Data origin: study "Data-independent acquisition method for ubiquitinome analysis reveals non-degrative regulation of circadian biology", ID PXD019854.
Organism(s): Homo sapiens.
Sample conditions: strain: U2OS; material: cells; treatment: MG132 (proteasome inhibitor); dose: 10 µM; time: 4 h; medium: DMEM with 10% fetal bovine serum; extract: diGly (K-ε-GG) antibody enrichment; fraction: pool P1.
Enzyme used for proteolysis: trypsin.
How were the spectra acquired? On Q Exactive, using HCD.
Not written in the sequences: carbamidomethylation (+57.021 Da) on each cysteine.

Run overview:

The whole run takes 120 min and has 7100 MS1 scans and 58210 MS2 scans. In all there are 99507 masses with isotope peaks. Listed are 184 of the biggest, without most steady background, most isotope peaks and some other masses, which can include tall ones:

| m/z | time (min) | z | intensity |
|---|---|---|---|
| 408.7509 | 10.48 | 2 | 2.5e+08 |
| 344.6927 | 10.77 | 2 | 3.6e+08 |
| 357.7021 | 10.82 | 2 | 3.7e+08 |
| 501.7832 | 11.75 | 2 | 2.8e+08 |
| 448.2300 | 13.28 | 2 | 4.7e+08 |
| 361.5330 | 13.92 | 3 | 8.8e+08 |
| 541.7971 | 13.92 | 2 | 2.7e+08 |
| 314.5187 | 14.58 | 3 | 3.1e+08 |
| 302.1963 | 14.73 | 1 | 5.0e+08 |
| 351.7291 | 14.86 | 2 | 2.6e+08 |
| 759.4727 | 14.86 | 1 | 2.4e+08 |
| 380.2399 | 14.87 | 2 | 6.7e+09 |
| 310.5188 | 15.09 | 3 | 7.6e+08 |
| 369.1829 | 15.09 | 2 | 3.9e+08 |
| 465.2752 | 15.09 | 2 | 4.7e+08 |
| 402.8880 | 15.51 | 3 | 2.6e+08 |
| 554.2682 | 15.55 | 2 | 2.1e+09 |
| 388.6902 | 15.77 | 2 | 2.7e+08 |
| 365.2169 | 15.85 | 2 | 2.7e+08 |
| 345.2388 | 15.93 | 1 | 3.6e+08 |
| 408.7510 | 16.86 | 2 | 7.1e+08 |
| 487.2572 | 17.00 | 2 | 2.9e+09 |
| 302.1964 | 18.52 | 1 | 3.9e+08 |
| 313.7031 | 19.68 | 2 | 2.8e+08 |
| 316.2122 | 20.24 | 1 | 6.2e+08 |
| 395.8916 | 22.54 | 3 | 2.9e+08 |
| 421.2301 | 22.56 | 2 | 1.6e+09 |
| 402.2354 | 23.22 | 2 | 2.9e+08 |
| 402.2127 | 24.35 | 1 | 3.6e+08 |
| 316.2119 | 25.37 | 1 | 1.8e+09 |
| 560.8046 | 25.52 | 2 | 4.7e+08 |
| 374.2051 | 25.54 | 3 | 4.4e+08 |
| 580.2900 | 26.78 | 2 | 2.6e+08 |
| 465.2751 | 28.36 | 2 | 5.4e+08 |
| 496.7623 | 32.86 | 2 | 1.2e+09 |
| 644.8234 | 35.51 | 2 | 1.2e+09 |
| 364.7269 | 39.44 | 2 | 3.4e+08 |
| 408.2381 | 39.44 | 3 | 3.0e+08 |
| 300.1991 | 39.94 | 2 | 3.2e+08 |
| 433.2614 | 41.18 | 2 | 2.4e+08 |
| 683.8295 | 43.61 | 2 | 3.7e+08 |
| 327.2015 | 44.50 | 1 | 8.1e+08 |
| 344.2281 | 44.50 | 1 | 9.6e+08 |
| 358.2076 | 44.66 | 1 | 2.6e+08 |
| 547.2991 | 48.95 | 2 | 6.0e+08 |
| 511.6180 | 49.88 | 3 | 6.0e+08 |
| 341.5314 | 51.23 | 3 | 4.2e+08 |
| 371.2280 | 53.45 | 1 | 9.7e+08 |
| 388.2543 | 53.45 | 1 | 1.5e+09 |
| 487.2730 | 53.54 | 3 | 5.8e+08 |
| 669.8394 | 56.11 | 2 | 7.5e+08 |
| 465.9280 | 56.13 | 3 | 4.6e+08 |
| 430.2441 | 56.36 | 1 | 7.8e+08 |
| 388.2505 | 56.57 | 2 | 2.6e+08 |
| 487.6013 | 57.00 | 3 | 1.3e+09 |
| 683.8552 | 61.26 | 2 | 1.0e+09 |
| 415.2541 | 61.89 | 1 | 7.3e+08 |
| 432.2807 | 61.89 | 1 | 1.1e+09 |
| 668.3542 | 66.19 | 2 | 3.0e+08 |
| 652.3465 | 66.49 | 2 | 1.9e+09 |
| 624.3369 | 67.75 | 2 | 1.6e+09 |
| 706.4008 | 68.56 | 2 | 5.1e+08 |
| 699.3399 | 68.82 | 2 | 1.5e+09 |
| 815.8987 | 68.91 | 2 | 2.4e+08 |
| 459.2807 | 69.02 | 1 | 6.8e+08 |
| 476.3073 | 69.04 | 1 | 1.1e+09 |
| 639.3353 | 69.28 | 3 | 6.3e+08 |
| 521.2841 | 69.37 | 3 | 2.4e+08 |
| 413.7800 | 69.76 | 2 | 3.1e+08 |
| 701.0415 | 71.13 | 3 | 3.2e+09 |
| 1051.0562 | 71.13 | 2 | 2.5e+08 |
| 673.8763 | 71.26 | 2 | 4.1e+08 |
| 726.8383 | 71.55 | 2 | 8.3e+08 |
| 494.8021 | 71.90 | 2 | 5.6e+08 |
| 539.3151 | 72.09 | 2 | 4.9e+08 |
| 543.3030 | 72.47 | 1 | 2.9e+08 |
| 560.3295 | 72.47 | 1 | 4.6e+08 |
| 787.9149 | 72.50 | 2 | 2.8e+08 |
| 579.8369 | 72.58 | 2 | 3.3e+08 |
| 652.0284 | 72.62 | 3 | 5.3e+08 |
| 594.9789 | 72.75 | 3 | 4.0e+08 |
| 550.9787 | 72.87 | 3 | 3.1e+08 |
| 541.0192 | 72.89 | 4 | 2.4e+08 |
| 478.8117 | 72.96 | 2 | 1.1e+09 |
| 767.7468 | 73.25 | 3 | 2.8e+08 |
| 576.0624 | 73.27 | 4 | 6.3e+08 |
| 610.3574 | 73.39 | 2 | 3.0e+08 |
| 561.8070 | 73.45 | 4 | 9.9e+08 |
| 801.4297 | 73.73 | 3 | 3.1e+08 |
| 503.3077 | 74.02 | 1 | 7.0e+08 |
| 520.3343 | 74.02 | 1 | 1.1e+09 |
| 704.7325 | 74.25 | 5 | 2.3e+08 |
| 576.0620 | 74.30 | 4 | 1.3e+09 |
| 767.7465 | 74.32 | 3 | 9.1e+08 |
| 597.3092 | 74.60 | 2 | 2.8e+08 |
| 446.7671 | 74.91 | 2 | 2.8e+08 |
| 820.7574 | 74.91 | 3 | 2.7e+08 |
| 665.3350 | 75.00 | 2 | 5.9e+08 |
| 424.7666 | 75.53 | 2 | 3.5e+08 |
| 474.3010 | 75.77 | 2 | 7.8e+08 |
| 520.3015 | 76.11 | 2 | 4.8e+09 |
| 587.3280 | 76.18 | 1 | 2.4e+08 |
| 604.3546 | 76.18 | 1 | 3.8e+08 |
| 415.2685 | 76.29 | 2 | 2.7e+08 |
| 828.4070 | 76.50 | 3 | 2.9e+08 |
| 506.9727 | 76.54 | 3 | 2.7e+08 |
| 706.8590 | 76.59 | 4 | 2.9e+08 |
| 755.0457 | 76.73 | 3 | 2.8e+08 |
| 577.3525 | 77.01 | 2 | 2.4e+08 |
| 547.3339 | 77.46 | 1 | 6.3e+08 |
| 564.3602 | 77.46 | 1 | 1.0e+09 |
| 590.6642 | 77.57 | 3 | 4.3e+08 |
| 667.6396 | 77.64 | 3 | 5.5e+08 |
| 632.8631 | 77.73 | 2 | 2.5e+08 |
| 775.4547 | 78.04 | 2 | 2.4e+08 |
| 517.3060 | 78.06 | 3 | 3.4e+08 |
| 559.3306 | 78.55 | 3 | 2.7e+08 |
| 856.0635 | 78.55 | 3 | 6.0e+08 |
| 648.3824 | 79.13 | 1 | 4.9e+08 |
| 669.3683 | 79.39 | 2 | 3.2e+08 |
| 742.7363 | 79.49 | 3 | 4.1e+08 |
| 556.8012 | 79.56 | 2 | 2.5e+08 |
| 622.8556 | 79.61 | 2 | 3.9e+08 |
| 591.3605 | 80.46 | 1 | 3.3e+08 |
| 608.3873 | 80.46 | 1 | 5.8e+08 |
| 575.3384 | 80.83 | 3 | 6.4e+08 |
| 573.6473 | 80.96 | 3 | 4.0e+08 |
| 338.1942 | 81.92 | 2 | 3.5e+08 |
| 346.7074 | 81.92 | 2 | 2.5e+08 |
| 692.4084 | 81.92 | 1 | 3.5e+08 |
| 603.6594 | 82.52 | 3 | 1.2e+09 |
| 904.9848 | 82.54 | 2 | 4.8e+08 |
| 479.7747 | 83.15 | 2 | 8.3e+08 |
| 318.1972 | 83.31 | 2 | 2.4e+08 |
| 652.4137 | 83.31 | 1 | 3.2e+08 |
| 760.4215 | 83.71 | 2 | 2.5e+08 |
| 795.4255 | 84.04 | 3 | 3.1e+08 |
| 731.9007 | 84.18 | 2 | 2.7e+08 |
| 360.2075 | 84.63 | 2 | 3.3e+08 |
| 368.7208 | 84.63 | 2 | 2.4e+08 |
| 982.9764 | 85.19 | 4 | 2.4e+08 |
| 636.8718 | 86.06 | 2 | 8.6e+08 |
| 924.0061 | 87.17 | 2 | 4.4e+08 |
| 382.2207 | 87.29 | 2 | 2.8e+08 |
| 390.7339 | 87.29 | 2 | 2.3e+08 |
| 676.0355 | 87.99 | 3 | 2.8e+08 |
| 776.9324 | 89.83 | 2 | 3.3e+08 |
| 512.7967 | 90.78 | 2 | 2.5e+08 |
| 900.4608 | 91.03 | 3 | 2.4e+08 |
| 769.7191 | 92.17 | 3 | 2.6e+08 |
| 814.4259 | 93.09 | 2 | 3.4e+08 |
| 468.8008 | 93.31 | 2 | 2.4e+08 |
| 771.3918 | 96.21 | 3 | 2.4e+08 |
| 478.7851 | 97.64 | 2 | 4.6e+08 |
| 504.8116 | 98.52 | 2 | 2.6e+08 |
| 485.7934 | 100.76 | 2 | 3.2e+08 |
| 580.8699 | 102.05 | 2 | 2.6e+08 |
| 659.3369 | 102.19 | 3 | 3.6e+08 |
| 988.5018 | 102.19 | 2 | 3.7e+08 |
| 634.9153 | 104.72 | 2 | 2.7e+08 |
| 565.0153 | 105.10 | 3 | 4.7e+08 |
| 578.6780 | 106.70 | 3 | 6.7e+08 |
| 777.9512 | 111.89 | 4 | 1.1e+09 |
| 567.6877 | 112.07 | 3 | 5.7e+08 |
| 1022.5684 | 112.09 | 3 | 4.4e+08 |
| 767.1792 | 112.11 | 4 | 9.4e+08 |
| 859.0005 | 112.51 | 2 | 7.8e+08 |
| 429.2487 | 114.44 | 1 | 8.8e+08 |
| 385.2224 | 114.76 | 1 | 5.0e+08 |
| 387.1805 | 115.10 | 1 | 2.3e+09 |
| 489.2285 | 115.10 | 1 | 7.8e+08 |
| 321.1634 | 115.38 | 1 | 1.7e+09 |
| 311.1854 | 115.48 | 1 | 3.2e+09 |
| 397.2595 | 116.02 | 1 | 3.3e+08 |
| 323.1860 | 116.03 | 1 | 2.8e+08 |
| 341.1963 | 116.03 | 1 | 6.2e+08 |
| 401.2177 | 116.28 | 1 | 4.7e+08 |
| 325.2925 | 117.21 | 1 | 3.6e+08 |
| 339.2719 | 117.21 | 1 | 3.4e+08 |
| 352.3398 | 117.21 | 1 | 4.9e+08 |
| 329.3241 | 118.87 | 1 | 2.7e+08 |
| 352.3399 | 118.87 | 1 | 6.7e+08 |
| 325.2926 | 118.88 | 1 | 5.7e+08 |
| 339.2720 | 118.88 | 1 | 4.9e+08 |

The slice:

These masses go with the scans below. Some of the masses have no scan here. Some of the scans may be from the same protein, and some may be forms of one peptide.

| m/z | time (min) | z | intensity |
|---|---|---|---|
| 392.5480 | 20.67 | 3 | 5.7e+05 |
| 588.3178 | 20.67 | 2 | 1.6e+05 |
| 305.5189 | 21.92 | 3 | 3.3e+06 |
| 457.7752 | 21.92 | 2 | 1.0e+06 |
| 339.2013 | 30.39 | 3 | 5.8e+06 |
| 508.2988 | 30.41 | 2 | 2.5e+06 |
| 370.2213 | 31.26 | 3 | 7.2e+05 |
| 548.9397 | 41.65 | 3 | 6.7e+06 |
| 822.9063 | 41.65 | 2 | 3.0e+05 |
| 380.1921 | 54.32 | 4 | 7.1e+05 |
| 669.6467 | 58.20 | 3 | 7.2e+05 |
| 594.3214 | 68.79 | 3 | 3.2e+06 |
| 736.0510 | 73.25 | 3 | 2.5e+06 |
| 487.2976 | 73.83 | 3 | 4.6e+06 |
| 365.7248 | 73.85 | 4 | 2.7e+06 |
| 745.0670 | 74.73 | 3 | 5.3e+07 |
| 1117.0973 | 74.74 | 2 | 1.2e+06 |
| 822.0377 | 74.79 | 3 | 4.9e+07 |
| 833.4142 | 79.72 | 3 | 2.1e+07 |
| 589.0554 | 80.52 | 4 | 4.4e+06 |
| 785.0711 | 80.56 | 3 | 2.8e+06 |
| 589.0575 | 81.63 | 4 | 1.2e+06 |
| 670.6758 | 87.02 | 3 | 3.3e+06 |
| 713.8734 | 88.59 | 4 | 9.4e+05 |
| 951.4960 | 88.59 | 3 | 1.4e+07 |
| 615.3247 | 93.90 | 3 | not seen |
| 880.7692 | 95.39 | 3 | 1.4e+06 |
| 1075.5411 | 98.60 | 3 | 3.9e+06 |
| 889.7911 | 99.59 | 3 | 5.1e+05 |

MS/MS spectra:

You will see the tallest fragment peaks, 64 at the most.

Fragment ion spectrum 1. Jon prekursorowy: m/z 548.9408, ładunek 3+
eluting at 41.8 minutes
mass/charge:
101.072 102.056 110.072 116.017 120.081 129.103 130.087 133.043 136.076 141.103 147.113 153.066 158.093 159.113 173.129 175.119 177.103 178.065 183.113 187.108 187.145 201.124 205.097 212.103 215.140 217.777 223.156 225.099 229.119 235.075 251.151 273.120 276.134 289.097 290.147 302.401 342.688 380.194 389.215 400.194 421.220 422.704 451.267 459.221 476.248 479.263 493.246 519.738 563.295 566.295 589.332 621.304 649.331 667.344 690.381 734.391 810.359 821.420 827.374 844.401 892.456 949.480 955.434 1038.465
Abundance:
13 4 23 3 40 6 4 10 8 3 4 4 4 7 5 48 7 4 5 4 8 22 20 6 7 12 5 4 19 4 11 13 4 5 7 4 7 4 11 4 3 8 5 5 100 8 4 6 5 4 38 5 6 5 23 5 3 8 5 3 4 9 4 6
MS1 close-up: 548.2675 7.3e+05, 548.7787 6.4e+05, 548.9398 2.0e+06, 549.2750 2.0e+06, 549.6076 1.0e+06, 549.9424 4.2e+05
Peak assignments: y4 476.25, y1 175.12, y5 589.33, y6 690.38, immonium H 110.07, a2 201.12, b2 229.12, immonium Q 101.07, y2-NH3 273.12, y3 389.22, int(LH) 251.15, immonium C(cam) 133.04, int(TI-CO) 187.15, b4 479.26, y2 290.15, int(SV-CO) 159.11, int(TI) 215.14, b9-H2O^2 519.74, b9-H2O 1038.47, b6-H2O 649.33, b7 827.37, y4-NH3 459.22, a4 451.27, b6 667.34, int(LH-CO) 223.16, int(CQ) 289.10, immonium E 102.06, b5 566.30, b8 955.43, int(SV) 187.11, int(ELH) 380.19, y1-NH3 158.09, int(HS) 225.10
Ranked matches:
1. VELHSTCQTISVDR (high)
Source protein: Transcription elongation factor SPT5 (SUPT5H, O00267)

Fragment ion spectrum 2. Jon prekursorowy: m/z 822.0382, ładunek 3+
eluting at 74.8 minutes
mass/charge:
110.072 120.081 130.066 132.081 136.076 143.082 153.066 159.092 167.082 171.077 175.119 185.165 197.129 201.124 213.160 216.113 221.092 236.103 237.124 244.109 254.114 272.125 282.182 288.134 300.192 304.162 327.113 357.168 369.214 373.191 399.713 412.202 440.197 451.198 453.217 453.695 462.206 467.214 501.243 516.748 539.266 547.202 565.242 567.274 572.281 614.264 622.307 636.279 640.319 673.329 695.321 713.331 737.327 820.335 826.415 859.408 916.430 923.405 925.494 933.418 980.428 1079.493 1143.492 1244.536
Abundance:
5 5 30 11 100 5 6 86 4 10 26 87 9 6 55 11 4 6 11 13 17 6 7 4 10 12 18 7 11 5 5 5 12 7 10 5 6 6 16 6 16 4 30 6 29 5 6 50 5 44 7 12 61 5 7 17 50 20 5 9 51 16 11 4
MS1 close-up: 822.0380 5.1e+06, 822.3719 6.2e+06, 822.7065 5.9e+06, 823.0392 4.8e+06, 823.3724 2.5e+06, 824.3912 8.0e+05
Peak assignments: no assignments
Ranked matches: no reliable match

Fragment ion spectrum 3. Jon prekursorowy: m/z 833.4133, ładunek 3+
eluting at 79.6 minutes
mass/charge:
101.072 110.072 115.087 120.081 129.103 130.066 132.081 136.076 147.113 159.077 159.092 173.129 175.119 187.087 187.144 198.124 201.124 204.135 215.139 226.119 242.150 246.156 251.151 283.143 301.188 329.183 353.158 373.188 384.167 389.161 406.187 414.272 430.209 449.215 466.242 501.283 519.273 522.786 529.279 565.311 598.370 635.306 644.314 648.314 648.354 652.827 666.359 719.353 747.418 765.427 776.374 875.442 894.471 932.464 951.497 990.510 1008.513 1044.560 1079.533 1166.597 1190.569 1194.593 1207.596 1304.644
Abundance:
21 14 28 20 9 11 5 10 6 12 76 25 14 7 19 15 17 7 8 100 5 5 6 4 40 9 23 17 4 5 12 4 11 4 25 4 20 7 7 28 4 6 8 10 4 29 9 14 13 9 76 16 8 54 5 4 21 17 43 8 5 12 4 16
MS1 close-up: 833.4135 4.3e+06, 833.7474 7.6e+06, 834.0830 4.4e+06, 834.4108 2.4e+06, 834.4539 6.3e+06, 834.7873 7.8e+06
Peak assignments: int(PQ) 226.12, y7 776.37, immonium W 159.09, y9 932.46, y10 1079.53, y12^2 652.83, b5 565.31, int(VT-CO) 173.13, b4 466.24, b3 353.16, immonium Q 101.07, b10 1008.51, y4 519.27, immonium F 120.08, int(VT) 201.12, int(PQF) 373.19, y12 1304.64, y8 875.44, int(PQ-CO) 198.12, y1 175.12, immonium H 110.07, y6 719.35, b7-H2O 747.42, b11 1194.59, y3 406.19, int(PQFG) 430.21, y5 648.31, b6 666.36, b7 765.43, a11 1166.60, b8 894.47, y12-NH3^2 644.31, int(PQFGV) 529.28, int(HL) 251.15, y11-NH3 1190.57, y3-NH3 389.16, b9 951.50, y2 246.16, y11 1207.60, b4-NH3 449.22, b6-H2O 648.35, b10-H2O 990.51
Ranked matches:
1. TNHLVTVEGGWPQFGVGAEICAR (high)
Source protein: Pyruvate dehydrogenase E1 component subunit beta, mitochondrial (PDHB, P11177)

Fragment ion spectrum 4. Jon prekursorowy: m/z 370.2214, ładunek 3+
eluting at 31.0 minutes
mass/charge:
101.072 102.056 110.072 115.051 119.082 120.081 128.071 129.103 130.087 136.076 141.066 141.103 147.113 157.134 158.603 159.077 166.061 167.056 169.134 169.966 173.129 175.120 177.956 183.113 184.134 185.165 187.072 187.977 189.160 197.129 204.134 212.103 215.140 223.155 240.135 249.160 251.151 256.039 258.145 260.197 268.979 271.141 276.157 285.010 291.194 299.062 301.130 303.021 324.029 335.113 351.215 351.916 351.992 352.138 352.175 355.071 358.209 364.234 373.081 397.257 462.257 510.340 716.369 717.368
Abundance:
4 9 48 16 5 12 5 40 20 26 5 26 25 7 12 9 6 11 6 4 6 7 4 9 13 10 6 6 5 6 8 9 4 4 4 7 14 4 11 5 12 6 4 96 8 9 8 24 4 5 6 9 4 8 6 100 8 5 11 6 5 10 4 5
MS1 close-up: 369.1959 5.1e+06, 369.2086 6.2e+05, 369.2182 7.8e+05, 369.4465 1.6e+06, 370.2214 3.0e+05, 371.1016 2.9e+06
Peak assignments: immonium H 110.07, y1-H2O 129.10, y1 147.11, y1-NH3 130.09, y4 510.34, immonium E 102.06, y3 397.26, y2 260.20
Ranked matches:
1. K[GG]NEILHLK (medium)
Source protein: Integrator complex assembly factor WDR73 (WDR73, Q6P4I2), if the peptide is right

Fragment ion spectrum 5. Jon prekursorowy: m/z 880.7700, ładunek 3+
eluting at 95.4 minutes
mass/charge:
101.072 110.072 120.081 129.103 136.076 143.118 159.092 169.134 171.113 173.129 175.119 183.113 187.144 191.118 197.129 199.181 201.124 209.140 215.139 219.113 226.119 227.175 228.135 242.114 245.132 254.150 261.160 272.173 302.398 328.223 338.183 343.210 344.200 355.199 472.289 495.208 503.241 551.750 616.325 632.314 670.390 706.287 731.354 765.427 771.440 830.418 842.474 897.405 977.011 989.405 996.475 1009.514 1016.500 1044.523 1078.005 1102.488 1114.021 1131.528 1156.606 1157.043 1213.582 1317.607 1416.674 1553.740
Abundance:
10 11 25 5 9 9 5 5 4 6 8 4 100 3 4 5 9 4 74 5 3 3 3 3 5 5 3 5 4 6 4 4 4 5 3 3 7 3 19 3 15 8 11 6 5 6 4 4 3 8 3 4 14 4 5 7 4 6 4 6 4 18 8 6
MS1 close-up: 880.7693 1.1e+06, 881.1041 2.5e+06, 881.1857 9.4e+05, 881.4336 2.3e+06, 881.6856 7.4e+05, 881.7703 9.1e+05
Peak assignments: a2 187.14, b2 215.14, y5 616.33, y10 1317.61, y8 1016.50, immonium H 110.07, y6 731.35, int(LS) 201.12, y1 175.12, y11 1416.67, y4 503.24, b3 328.22, y20^2 1157.04, int(LS-CO) 173.13, y9 1131.53, y12 1553.74, y7 830.42, immonium W 159.09, int(LL-CO) 199.18, y2 272.17, y18^2 1078.01, y21^2 1213.58, y3 343.21, int(SLH) 338.18, b2-H2O 197.13, int(LS-H2O) 183.11, int(LL) 227.18
Ranked matches:
1. TLLSATNDASLHVWDWVDLCAPR (high)
Source protein: Integrator complex assembly factor WDR73 (WDR73, Q6P4I2)

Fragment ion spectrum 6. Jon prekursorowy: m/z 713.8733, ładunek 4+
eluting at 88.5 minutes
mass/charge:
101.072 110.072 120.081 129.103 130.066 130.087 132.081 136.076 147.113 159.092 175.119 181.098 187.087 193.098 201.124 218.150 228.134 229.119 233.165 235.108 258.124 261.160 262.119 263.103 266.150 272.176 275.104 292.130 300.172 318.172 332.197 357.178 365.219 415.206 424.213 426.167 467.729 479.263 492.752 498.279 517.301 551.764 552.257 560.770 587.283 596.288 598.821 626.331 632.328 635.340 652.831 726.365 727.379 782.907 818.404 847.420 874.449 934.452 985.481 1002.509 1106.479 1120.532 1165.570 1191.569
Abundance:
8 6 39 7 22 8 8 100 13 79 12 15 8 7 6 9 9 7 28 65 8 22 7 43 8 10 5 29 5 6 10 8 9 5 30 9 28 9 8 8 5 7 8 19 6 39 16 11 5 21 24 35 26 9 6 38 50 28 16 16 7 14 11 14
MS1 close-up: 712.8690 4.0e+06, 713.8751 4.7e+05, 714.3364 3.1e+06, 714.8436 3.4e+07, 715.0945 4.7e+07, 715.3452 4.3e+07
Peak assignments: immonium W 159.09, y11^2 598.82, y1 147.11, b2 228.13, b3 357.18, y1-NH3 130.09, y1-H2O 129.10, y7 818.40, y6 632.33, y5 517.30
Ranked matches:
1. INELTGIK[GG]ESDTGLAPPALWDLAADK (fairly high)
Source protein: 26S proteasome regulatory subunit 7 (PSMC2, P35998)
Probable second peptide in the scan: LDSQNAQGYEWIFIAWSPDHSHVR, 4+, precursor 714.84. Ions: y1 175.12, b2 229.12, y4 498.28, y5 635.34, y7 847.42, y8 934.45, b10 1106.48, y9 1120.53, y10 1191.57

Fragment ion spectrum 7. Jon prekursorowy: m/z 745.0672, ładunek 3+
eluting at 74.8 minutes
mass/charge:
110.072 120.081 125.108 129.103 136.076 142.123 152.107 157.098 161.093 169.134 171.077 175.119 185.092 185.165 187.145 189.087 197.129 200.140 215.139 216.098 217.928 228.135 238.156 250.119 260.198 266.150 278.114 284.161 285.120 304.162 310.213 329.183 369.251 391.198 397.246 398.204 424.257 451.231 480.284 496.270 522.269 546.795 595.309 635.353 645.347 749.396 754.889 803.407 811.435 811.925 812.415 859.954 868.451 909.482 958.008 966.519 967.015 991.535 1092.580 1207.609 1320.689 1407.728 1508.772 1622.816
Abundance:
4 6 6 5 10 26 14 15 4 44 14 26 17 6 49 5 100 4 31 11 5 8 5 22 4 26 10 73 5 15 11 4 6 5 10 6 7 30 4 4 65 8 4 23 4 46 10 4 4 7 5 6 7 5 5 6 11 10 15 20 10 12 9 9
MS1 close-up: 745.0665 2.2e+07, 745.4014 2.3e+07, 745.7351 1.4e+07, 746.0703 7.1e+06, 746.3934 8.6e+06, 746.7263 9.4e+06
Peak assignments: b2-H2O 197.13, b3-H2O 284.16, y4 522.27, a2 187.15, y6 749.40, b2 215.14, y3 451.23, y1 175.12, y5 635.35, y9 1207.61, int(SP) 185.09, y2 304.16, y8 1092.58, int(SP-CO) 157.10, int(TS-H2O) 171.08, y11 1407.73, int(PVI) 310.21, y16^2 isotope 967.02, int(NT) 216.10, y10 1320.69, y12^2 754.89, int(SPVI) 397.25, y7 991.54, y13 1622.82, y12 1508.77, y8^2 546.80, int(IN) 228.14, int(PVIN) 424.26, y14^2 868.45, y16^2 966.52, immonium F 120.08, y16-NH3^2 958.01, int(TS) 189.09, y15-NH3^2 909.48, y9-H2O^2 595.31, b5-H2O 480.28, int(TS-CO) 161.09, y7^2 496.27, int(INT) 329.18, int(IN-CO) 200.14
Ranked matches:
1. LTSPVINTSLDTK[GG]NIAFER (high)
Source protein: Ankyrin repeat domain-containing protein 13A (ANKRD13A, Q8IZ07)

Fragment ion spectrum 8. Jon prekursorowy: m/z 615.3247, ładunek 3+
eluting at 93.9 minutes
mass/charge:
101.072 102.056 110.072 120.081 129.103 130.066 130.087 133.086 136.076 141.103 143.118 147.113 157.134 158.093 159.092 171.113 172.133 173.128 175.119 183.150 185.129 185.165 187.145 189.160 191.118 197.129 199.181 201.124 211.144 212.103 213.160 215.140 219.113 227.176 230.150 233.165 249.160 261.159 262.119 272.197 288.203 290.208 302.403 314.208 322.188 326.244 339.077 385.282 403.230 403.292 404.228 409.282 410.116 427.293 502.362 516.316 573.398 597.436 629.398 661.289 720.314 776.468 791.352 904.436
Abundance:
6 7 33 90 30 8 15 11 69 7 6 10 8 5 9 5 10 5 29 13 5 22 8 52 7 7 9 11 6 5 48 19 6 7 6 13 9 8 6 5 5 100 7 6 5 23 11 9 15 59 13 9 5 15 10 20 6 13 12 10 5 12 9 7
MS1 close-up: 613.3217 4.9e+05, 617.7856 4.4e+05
Peak assignments: no assignments
Ranked matches: unassigned

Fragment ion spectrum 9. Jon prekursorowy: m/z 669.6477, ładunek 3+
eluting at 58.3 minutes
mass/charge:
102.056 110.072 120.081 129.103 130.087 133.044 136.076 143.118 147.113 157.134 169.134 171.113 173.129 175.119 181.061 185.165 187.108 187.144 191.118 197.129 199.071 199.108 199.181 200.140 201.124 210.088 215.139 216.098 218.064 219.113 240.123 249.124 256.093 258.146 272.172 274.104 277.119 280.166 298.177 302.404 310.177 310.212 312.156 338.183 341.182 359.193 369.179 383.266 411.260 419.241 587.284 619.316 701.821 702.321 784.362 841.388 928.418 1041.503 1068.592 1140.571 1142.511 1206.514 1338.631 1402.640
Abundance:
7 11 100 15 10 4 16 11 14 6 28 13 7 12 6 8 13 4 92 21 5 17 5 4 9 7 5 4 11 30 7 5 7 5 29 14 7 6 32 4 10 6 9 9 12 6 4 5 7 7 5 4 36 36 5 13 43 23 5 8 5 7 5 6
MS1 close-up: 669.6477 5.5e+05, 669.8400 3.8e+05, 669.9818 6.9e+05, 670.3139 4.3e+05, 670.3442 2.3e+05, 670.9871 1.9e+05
Peak assignments: immonium F 120.08, a2 191.12, y10^2 isotope 702.32, y10^2 701.82, b2 219.11, int(PV-CO) 169.13, int(PV) 197.13, immonium Y 136.08, y1-H2O 129.10, int(ESG) 274.10, y1 147.11, int(GI) 171.11, int(GI-CO) 143.12, y2 310.18, y1-NH3 130.09, int(PVD) 312.16, int(ESG-H2O) 256.09, int(FE) 277.12, y8 1206.51, immonium E 102.06, y10 1402.64, int(IPV) 310.21, int(FE-CO) 249.12, y4 587.28, y10-CH4SO 1338.63, y8-CH4SO 1142.51, int(SGI) 258.15
Ranked matches:
1. AFESGIPVDM[Oxidation]K[GG]DNYYK (fairly high)
Source protein: Ankyrin repeat and EF-hand domain-containing protein 1 (ANKEF1, Q9NU02)

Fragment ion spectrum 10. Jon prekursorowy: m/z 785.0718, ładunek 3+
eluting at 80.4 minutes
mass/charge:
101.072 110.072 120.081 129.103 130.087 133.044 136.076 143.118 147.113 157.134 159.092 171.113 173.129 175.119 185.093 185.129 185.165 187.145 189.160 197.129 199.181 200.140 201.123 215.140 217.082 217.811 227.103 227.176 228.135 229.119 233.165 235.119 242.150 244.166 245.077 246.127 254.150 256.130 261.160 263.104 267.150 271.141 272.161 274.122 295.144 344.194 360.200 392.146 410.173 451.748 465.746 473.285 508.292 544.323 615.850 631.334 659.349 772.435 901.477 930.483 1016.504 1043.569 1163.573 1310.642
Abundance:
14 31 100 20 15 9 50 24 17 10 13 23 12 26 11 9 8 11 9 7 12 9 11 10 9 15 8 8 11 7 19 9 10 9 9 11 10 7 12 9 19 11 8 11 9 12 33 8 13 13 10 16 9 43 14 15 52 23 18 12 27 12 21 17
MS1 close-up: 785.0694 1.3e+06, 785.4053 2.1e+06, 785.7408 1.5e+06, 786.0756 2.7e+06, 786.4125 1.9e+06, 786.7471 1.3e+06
Peak assignments: immonium F 120.08, y7 659.35, y6 544.32, y4 360.20, y10 1016.50, y1 175.12, int(IG-CO) 143.12, y8 772.44, int(IG) 171.11, y11 1163.57, int(FF-CO) 267.15, int(IF-CO) 233.17, y9 901.48, y12 1310.64, y5 473.29, int(FFD) 410.17, b6 930.48, int(LI-CO) 199.18, int(IF) 261.16, b7 1043.57, b2 344.19, int(CL) 274.12, int(IGG) 228.14, int(CL-CO) 246.13, int(ID-CO) 201.12, int(AI-CO) 157.13, int(AIG) 242.15, b6^2 465.75, int(FF) 295.14, immonium C(cam) 133.04, int(AI) 185.13, int(DE-CO) 217.08, int(FD) 263.10, int(DE) 245.08, int(FDE) 392.15, int(LI) 227.18, int(ID) 229.12
Ranked matches:
1. TK[GG]K[GG]ACLIFFDEIDAIGGAR (fairly high)
Source protein: 26S proteasome regulatory subunit 7 (PSMC2, P35998)

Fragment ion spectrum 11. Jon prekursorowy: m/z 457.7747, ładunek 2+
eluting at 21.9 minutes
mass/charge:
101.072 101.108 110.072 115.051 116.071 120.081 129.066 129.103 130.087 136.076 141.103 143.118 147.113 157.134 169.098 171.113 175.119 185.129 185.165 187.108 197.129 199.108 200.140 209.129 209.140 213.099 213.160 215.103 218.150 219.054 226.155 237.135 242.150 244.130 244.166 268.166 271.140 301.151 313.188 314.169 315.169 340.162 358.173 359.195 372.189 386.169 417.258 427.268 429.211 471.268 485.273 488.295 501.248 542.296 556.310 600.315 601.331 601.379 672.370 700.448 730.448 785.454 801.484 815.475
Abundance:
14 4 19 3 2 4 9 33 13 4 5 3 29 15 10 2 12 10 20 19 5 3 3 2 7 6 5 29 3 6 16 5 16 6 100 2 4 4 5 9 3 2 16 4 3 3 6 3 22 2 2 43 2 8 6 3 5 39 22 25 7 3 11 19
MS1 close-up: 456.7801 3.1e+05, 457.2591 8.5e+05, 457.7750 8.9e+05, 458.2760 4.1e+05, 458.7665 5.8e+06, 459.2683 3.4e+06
Peak assignments: y3 488.30, y4 601.38, b2 215.10, y5 700.45, a2 187.11, y6 815.48, y1 175.12, b3 314.17, y2 417.26, int(IAK[GG]) 427.27, y3-NH3 471.27
Ranked matches:
1. VDVIAK[GG]R (high)
Source protein: Nondiscriminating glutamyl-tRNA synthetase EARS2, mitochondrial (EARS2, Q5JPH6)

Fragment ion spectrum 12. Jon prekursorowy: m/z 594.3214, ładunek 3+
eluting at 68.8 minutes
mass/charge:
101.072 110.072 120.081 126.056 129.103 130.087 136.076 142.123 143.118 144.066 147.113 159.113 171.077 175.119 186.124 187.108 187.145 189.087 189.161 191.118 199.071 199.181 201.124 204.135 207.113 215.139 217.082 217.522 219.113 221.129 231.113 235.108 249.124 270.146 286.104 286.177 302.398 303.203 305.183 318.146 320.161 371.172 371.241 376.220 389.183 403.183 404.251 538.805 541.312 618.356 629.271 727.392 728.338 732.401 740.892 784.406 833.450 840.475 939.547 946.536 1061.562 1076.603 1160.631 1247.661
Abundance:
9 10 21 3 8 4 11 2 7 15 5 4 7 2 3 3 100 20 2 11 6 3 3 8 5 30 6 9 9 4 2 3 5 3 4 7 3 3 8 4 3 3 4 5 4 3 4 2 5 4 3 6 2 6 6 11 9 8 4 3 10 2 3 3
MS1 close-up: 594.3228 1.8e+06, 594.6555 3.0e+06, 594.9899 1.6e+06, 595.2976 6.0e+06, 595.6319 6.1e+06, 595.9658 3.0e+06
Peak assignments: a2 187.15, b2 215.14, immonium F 120.08, int(TS) 189.09, int(AF-CO) 191.12, y9 1061.56, int(AF) 219.11, y7 833.45, y1-H2O 129.10, y3 305.18, y2 204.14, int(TS-H2O) 171.08, b3 286.18, y6 732.40, y4 376.22, int(FT) 249.12, y1 147.11, y5 618.36, int(FT-CO) 221.13, y1-NH3 130.09, y2-NH3 187.11, y8 946.54, int(AFT) 320.16, y10 1160.63, y11 1247.66, y2-H2O 186.12, int(TSVD) 403.18, int(FT-H2O) 231.11
Ranked matches:
1. TLAFTSVDLTNK[GG]ATGK (high)
Source protein: Acyl-coenzyme A thioesterase 13 (ACOT13, Q9NPJ3)

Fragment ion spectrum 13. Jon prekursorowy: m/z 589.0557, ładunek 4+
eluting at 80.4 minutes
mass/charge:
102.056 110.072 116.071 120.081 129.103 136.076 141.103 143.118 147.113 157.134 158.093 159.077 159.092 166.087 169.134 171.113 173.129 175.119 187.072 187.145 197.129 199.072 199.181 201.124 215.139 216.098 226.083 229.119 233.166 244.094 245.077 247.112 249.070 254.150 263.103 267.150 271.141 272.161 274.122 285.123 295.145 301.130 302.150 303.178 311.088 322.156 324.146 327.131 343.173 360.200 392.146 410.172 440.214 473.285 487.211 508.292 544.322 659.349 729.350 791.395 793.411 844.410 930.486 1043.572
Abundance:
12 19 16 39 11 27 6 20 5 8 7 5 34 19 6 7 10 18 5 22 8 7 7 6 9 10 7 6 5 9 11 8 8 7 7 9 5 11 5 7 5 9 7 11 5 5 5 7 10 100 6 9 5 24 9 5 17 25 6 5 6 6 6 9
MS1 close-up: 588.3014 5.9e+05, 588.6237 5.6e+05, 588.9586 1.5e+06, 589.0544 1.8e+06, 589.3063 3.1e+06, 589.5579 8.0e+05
The same neutral mass as scan 10, at another charge and at about the same time. The peaks in common include that scan's b6, b7, y1, y4, y5, y6 and y7.
Peak assignments: y4 360.20, immonium F 120.08, y7 659.35, y5 473.29, y1 175.12, y6 544.32, immonium E 102.06, y3 303.18, y4-NH3 343.17, int(FFD) 410.17, b7 1043.57, y1-NH3 158.09, int(FDE) 392.15, b6 930.49, b11^2 791.40
Ranked matches:
1. TK[GG]K[GG]ACLIFFDEIDAIGGAR (medium)
Source protein: 26S proteasome regulatory subunit 7 (PSMC2, P35998), if the peptide is right

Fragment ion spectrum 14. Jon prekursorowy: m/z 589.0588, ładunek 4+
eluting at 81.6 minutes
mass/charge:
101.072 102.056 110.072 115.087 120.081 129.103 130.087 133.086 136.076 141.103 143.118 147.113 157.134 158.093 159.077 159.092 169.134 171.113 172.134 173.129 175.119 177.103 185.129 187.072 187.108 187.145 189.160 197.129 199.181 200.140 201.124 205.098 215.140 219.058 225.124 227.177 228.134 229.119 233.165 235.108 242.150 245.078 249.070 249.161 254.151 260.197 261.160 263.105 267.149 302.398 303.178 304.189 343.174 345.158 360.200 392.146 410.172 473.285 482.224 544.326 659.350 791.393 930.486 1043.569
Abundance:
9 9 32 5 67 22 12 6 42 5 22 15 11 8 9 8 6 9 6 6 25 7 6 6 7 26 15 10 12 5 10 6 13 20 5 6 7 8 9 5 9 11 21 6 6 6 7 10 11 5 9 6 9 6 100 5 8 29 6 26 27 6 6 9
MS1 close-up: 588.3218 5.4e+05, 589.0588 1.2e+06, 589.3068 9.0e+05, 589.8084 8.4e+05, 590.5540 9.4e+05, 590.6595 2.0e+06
The same neutral mass as scan 10, at another charge. Shared peaks include that scan's b6, b7, y1, y4, y5, y6 and y7.
Peak assignments: y4 360.20, immonium F 120.08, y5 473.29, y7 659.35, y6 544.33, y1 175.12, b7 1043.57, immonium E 102.06, y3 303.18, int(AIG) 242.15, y4-NH3 343.17, int(FFD) 410.17, y1-NH3 158.09, int(IGG) 228.13, int(ACL) 345.16, b11^2 791.39, b6 930.49, int(FDE) 392.15
Ranked matches:
1. TK[GG]K[GG]ACLIFFDEIDAIGGAR (fairly high)
Source protein: 26S proteasome regulatory subunit 7 (PSMC2, P35998)

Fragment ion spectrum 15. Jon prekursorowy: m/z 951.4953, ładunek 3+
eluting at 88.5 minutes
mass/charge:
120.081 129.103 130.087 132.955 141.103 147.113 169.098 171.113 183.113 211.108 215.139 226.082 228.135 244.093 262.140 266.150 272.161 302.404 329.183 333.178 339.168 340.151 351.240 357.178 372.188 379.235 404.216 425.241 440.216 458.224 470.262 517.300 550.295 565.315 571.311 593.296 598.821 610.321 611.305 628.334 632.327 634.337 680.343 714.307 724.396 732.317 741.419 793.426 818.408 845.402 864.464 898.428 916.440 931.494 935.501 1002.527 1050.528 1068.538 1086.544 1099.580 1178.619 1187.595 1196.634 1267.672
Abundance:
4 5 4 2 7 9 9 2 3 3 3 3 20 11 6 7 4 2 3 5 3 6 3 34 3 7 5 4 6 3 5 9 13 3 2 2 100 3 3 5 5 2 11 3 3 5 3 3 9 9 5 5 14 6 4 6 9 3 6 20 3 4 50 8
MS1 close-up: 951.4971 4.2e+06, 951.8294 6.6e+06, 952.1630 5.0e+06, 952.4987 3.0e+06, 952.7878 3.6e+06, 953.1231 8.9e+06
Same neutral mass as scan 6, in a different charge state and at about the same time. Recurring here: that scan's b2, b3, y1, y5, y6, y7 and y11^2.
Peak assignments: y11^2 598.82, y11 1196.63, b3 357.18, b2 228.14, y10 1099.58, y10^2 550.30, int(PPALWD) 680.34, int(NE) 244.09, y7 818.41, y5 517.30, int(AP) 169.10, y1 147.11, y12 1267.67, int(APP) 266.15, int(LAPP) 379.24, int(AP-CO) 141.10, y9 1002.53, y8 931.49, y2 262.14, b3-NH3 340.15, b4 470.26, y1-H2O 129.10, y6 632.33, b6 628.33, y4 404.22, y3 333.18, int(LTG) 272.16, y1-NH3 130.09, int(PPALW) 565.32, b6-NH3 611.31, b3-H2O 339.17, b2-NH3 211.11, a3 329.18, int(NELT) 458.22, int(K[GG]E) 372.19, b6-H2O 610.32, b7 741.42, b7-NH3 724.40, int(LT) 215.14, int(NE-H2O) 226.08, y11-H2O 1178.62, int(GI) 171.11, b5 571.31, y12^2 634.34
Ranked matches:
1. INELTGIK[GG]ESDTGLAPPALWDLAADK (high)
Source protein: 26S proteasome regulatory subunit 7 (PSMC2, P35998)

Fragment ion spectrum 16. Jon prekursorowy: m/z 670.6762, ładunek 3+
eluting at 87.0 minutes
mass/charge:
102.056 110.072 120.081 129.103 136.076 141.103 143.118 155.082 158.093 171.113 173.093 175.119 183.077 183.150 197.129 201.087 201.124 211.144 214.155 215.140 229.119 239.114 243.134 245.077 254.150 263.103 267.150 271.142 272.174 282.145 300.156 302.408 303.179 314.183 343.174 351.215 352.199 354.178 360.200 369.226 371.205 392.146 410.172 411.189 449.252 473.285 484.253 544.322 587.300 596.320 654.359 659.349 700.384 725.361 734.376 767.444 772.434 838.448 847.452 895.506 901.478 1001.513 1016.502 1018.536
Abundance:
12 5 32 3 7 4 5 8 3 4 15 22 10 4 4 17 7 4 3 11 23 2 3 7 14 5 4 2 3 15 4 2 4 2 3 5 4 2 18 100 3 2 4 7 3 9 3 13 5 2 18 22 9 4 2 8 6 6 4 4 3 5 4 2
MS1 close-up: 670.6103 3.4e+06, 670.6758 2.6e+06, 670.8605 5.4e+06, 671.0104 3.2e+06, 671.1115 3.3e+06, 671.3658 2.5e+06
Against scan 10, this peptide measures about 343.19 Da lighter. Recurring here: that scan's y1, y4, y5, y6, y7, y8, y9 and y10. Shifted by that mass: that scan's b6 to 587.30 (b4 here), b7 to 700.38 (b5 here).
Peak assignments: immonium F 120.08, y7 659.35, y1 175.12, y4 360.20, y6 544.32, immonium E 102.06, b5 700.38, y5 473.29, y8 772.43, b4 587.30, int(FFD) 410.17, int(IDA) 300.16, y10 1016.50, b6 847.45, y3 303.18, y4-NH3 343.17, y1-NH3 158.09, y9 901.48, b2 314.18, int(FDE) 392.15
Ranked matches:
1. K[GG]ACLIFFDEIDAIGGAR (high)
Source protein: 26S proteasome regulatory subunit 7 (PSMC2, P35998)

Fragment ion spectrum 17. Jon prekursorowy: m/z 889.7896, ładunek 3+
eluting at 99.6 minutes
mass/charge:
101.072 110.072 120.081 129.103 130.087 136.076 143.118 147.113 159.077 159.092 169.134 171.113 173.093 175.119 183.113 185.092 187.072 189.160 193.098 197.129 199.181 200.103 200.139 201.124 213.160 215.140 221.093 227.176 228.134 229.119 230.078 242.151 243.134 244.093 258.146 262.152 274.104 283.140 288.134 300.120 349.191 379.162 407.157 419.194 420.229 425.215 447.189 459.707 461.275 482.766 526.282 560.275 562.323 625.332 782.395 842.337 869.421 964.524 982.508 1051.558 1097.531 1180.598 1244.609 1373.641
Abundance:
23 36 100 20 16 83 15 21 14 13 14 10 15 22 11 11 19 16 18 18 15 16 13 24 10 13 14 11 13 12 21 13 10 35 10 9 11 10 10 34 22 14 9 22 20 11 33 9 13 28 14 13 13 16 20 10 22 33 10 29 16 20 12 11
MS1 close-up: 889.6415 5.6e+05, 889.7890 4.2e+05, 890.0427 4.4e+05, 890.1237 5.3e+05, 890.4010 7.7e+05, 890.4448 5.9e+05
Peak assignments: immonium F 120.08, immonium Y 136.08, b3 300.12, b4 447.19, y7 964.52, y8 1051.56, y7^2 482.77, a4 419.19, y1 175.12, y9 1180.60, y5 625.33, y8^2 526.28, b5 560.28, int(FISL) 461.28, int(SAD) 274.10, y3 425.22, b2 185.09, y2 262.15
Ranked matches:
1. PSDFISLLSADLDLESPK[GG]SLYSR (high)
Source protein: Nuclear factor of activated T-cells 5 (NFAT5, O94916)

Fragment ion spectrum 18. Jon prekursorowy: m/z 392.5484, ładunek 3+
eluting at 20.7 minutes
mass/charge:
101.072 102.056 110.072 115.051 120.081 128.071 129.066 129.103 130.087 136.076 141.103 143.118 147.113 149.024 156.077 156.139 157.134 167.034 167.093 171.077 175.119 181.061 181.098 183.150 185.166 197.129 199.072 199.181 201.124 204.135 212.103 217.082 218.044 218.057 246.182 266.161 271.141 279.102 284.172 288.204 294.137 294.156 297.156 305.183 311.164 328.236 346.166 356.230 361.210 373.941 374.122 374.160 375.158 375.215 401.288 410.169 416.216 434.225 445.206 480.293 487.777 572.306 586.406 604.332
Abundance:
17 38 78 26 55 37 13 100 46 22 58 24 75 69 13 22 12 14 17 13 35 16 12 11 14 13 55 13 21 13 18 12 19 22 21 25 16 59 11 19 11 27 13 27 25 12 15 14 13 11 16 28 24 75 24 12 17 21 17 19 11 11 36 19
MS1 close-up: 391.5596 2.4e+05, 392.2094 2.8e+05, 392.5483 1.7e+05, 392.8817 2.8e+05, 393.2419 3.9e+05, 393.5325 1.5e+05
Peak assignments: y1-H2O 129.10, y1 147.11, y1-NH3 130.09, immonium E 102.06, y6-NH3^2 294.16, y3 305.18, y4 434.23, y6 604.33, y4-H2O 416.22, b2 356.23, a2 328.24, b4 572.31
Ranked matches:
1. K[GG]LSEGLEGTK (high)
Source protein: Nondiscriminating glutamyl-tRNA synthetase EARS2, mitochondrial (EARS2, Q5JPH6)

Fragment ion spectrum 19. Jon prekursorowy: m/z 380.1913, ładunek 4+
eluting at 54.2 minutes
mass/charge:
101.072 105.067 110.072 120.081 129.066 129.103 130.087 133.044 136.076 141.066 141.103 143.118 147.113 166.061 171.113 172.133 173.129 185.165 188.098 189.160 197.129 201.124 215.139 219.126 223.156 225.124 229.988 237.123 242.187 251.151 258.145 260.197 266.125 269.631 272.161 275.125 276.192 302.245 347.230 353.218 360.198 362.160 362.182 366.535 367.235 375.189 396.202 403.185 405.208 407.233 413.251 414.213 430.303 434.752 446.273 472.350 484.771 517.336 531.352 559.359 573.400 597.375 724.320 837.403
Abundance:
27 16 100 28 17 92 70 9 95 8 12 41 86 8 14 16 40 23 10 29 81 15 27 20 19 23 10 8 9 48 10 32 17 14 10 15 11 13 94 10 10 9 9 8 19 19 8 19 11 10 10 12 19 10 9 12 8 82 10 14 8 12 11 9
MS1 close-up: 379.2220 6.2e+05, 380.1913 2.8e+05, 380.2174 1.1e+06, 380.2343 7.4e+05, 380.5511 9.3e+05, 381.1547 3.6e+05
Peak assignments: no assignments
Ranked matches: no peptide assigned

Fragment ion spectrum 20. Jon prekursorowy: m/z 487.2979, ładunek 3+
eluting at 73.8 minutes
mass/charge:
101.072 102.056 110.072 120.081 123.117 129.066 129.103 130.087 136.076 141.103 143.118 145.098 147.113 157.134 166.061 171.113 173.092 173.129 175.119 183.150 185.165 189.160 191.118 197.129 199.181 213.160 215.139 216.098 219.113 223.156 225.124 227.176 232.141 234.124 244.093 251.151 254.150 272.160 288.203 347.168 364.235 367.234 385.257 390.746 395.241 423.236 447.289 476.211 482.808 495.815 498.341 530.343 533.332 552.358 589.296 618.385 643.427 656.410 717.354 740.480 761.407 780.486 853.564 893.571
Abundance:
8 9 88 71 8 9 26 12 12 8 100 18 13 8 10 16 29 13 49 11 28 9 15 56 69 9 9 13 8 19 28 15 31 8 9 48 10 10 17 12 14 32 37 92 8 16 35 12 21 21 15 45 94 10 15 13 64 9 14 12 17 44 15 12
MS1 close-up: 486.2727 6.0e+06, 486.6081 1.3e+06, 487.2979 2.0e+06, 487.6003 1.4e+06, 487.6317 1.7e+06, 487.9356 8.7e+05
Peak assignments: immonium H 110.07, y1 175.12, y3 385.26, y7^2 495.82, y2 288.20, y4 498.34, y6 853.56, a2 216.10, y5 740.48, y8^2 552.36, b2 244.09, immonium E 102.06
Ranked matches:
1. NEILHLK[GG]LPLR (high)
Source protein: Integrator complex assembly factor WDR73 (WDR73, Q6P4I2)

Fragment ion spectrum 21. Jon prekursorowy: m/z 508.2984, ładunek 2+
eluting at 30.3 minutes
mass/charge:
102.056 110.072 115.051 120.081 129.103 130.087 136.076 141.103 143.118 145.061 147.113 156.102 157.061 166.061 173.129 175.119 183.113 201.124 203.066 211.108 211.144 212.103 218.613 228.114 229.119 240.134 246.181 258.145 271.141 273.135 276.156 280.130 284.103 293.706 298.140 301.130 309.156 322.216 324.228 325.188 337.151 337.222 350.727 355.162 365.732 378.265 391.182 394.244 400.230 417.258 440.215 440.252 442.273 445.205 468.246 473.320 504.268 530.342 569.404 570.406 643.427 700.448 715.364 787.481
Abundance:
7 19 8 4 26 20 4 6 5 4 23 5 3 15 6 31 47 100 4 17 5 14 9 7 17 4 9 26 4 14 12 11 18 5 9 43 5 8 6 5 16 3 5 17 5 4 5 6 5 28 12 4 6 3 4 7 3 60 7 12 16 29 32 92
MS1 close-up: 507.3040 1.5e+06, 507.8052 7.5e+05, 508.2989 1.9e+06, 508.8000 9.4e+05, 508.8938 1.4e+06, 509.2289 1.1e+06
Peak assignments: a2 201.12, y6 787.48, y3 530.34, y1 175.12, y5 700.45, y2 417.26, int(SGL) 258.15, b2-H2O 211.11, b2 229.12, b4-H2O 355.16, y4 643.43, b3-H2O 298.14, y4^2 322.22, a1 102.06, y6^2 394.24, y2-NH3 400.23, y5^2 350.73, int(SG) 145.06, b5-H2O 468.25, int(SGL-H2O) 240.13
Ranked matches:
1. EVSGLLK[GG]R (fairly high)
Source protein: Pyruvate dehydrogenase E1 component subunit beta, mitochondrial (PDHB, P11177)

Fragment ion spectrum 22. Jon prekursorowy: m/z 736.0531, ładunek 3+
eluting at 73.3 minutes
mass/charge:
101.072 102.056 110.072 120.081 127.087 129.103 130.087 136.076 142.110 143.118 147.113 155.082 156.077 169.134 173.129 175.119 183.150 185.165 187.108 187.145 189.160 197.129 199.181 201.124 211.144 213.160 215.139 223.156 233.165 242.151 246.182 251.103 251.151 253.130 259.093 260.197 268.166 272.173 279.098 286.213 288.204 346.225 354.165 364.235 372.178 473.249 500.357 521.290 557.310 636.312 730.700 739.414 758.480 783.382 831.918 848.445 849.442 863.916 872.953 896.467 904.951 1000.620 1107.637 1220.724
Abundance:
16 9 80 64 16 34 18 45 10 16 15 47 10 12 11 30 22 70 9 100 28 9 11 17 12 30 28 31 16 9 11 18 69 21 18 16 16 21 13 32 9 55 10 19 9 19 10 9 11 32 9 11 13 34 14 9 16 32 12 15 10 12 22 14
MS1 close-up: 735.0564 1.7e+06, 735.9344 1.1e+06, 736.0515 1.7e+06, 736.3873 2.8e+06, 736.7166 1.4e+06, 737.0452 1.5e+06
Peak assignments: a2 185.17, immonium F 120.08, immonium Y 136.08, y6 783.38, y13^2 863.92, y5 636.31, y1 175.12, b2 213.16, y2 272.17, y4 473.25, immonium Q 101.07, int(LGP) 268.17, y7 896.47, y13-CH4SO^2 831.92, immonium E 102.06
Ranked matches:
1. VLGPLPSEQM[Oxidation]K[GG]LFYSNPR (fairly high)
Source protein: Cyclin-dependent kinase-like 5 (CDKL5, O76039)

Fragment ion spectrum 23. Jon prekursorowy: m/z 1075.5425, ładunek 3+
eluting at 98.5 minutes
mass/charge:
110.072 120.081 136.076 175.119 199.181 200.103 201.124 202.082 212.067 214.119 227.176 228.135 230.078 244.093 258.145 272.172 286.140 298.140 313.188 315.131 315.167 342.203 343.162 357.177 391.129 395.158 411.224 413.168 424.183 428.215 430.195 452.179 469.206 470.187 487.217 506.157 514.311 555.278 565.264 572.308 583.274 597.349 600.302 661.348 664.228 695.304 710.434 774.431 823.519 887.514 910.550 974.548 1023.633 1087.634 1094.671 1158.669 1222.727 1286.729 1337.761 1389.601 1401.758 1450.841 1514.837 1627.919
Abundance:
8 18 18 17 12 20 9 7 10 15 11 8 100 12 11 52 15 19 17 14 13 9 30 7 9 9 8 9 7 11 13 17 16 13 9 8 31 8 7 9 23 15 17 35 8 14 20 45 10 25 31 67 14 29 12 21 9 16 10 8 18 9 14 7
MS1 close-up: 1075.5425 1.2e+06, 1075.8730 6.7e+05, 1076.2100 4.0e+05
Peak assignments: y7 974.55, y2 272.17, y5 774.43, y7-CH4SO 910.55, int(QVD) 343.16, y8 1087.63, y6 887.51, y5-CH4SO 710.43, immonium Y 136.08, int(IAQ) 313.19, y1 175.12, y8-CH4SO 1023.63, int(DIAQ) 428.22, y6-CH4SO 823.52
Ranked matches:
1. GIYKDDIAQVDYVEPSQN[Deamidated]TISLK[GG]M[Oxidation]IPR (very low)
2. GIYKDDIAQ[Deamidated]VDYVEPSQNTISLK[GG]M[Oxidation]IPR (very low)
3. GIYKDDIAQVDYVEPSQ[Deamidated]NTISLK[GG]M[Oxidation]IPR (very low)
Source protein: Transcription elongation factor SPT5 (SUPT5H, O00267), if the peptide is right

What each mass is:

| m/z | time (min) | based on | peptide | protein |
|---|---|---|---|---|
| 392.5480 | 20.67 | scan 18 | K[GG]LSEGLEGTK | EARS2 |
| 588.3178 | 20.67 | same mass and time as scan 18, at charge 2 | K[GG]LSEGLEGTK | EARS2 |
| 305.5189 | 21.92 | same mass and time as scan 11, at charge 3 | VDVIAK[GG]R | EARS2 |
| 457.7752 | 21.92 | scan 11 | VDVIAK[GG]R | EARS2 |
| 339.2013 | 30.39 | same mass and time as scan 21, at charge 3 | EVSGLLK[GG]R | PDHB |
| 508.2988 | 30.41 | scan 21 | EVSGLLK[GG]R | PDHB |
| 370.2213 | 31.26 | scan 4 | K[GG]NEILHLK (uncertain) | WDR73, if the peptide is right |
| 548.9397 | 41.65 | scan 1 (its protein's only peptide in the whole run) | VELHSTCQTISVDR | SUPT5H (rests on one peptide) |
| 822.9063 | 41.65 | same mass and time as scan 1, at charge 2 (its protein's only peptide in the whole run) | VELHSTCQTISVDR | SUPT5H (rests on one peptide) |
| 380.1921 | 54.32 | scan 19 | unlabelled | - |
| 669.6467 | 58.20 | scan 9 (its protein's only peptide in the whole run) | AFESGIPVDM[Oxidation]K[GG]DNYYK | ANKEF1 (rests on one peptide) |
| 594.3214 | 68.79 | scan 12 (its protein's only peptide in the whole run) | TLAFTSVDLTNK[GG]ATGK | ACOT13 (rests on one peptide) |
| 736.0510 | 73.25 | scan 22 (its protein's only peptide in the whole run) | VLGPLPSEQM[Oxidation]K[GG]LFYSNPR | CDKL5 (rests on one peptide) |
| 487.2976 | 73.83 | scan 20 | NEILHLK[GG]LPLR | WDR73 |
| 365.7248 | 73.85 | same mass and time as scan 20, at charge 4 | NEILHLK[GG]LPLR | WDR73 |
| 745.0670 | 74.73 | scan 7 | LTSPVINTSLDTK[GG]NIAFER | ANKRD13A |
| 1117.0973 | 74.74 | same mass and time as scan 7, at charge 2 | LTSPVINTSLDTK[GG]NIAFER | ANKRD13A |
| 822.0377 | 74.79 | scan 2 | unlabelled | - |
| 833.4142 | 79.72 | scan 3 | TNHLVTVEGGWPQFGVGAEICAR | PDHB |
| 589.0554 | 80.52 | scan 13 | TK[GG]K[GG]ACLIFFDEIDAIGGAR (uncertain) | PSMC2, if the peptide is right |
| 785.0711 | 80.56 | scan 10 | TK[GG]K[GG]ACLIFFDEIDAIGGAR | PSMC2 |
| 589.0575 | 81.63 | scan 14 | TK[GG]K[GG]ACLIFFDEIDAIGGAR | PSMC2 |
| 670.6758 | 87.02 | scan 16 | K[GG]ACLIFFDEIDAIGGAR | PSMC2 |
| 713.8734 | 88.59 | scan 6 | INELTGIK[GG]ESDTGLAPPALWDLAADK | PSMC2 |
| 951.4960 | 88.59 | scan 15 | INELTGIK[GG]ESDTGLAPPALWDLAADK | PSMC2 |
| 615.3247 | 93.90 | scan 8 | unlabelled | - |
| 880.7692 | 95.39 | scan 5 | TLLSATNDASLHVWDWVDLCAPR | WDR73 |
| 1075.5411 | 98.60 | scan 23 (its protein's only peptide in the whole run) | GIYKDDIAQVDYVEPSQN[Deamidated]TISLK[GG]M[Oxidation]IPR (only a guess) | SUPT5H, if the peptide is right (rests on one peptide) |
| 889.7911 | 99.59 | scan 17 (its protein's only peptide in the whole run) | PSDFISLLSADLDLESPK[GG]SLYSR | NFAT5 (rests on one peptide) |

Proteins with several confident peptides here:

- Scans 3 and 21: 2 peptides of Pyruvate dehydrogenase E1 component subunit beta, mitochondrial (PDHB, P11177). These scans cover residues 14-21 and 286-308 of its 359 residues.
- Scans 5 and 20: 2 peptides of Integrator complex assembly factor WDR73 (WDR73, Q6P4I2). These scans cover residues 49-59 and 356-378 of its 378 residues. Scan 4 may belong here too.
- Scans 6, 10, 14, 15 and 16: 3 peptides of 26S proteasome regulatory subunit 7 (PSMC2, P35998). These scans cover residues 59-84 and 266-284 of its 433 residues. Scan 13 may belong here too.
- Scans 11 and 18: 2 peptides of Nondiscriminating glutamyl-tRNA synthetase EARS2, mitochondrial (EARS2, Q5JPH6). These scans cover residues 442-448 and 471-480 of its 523 residues.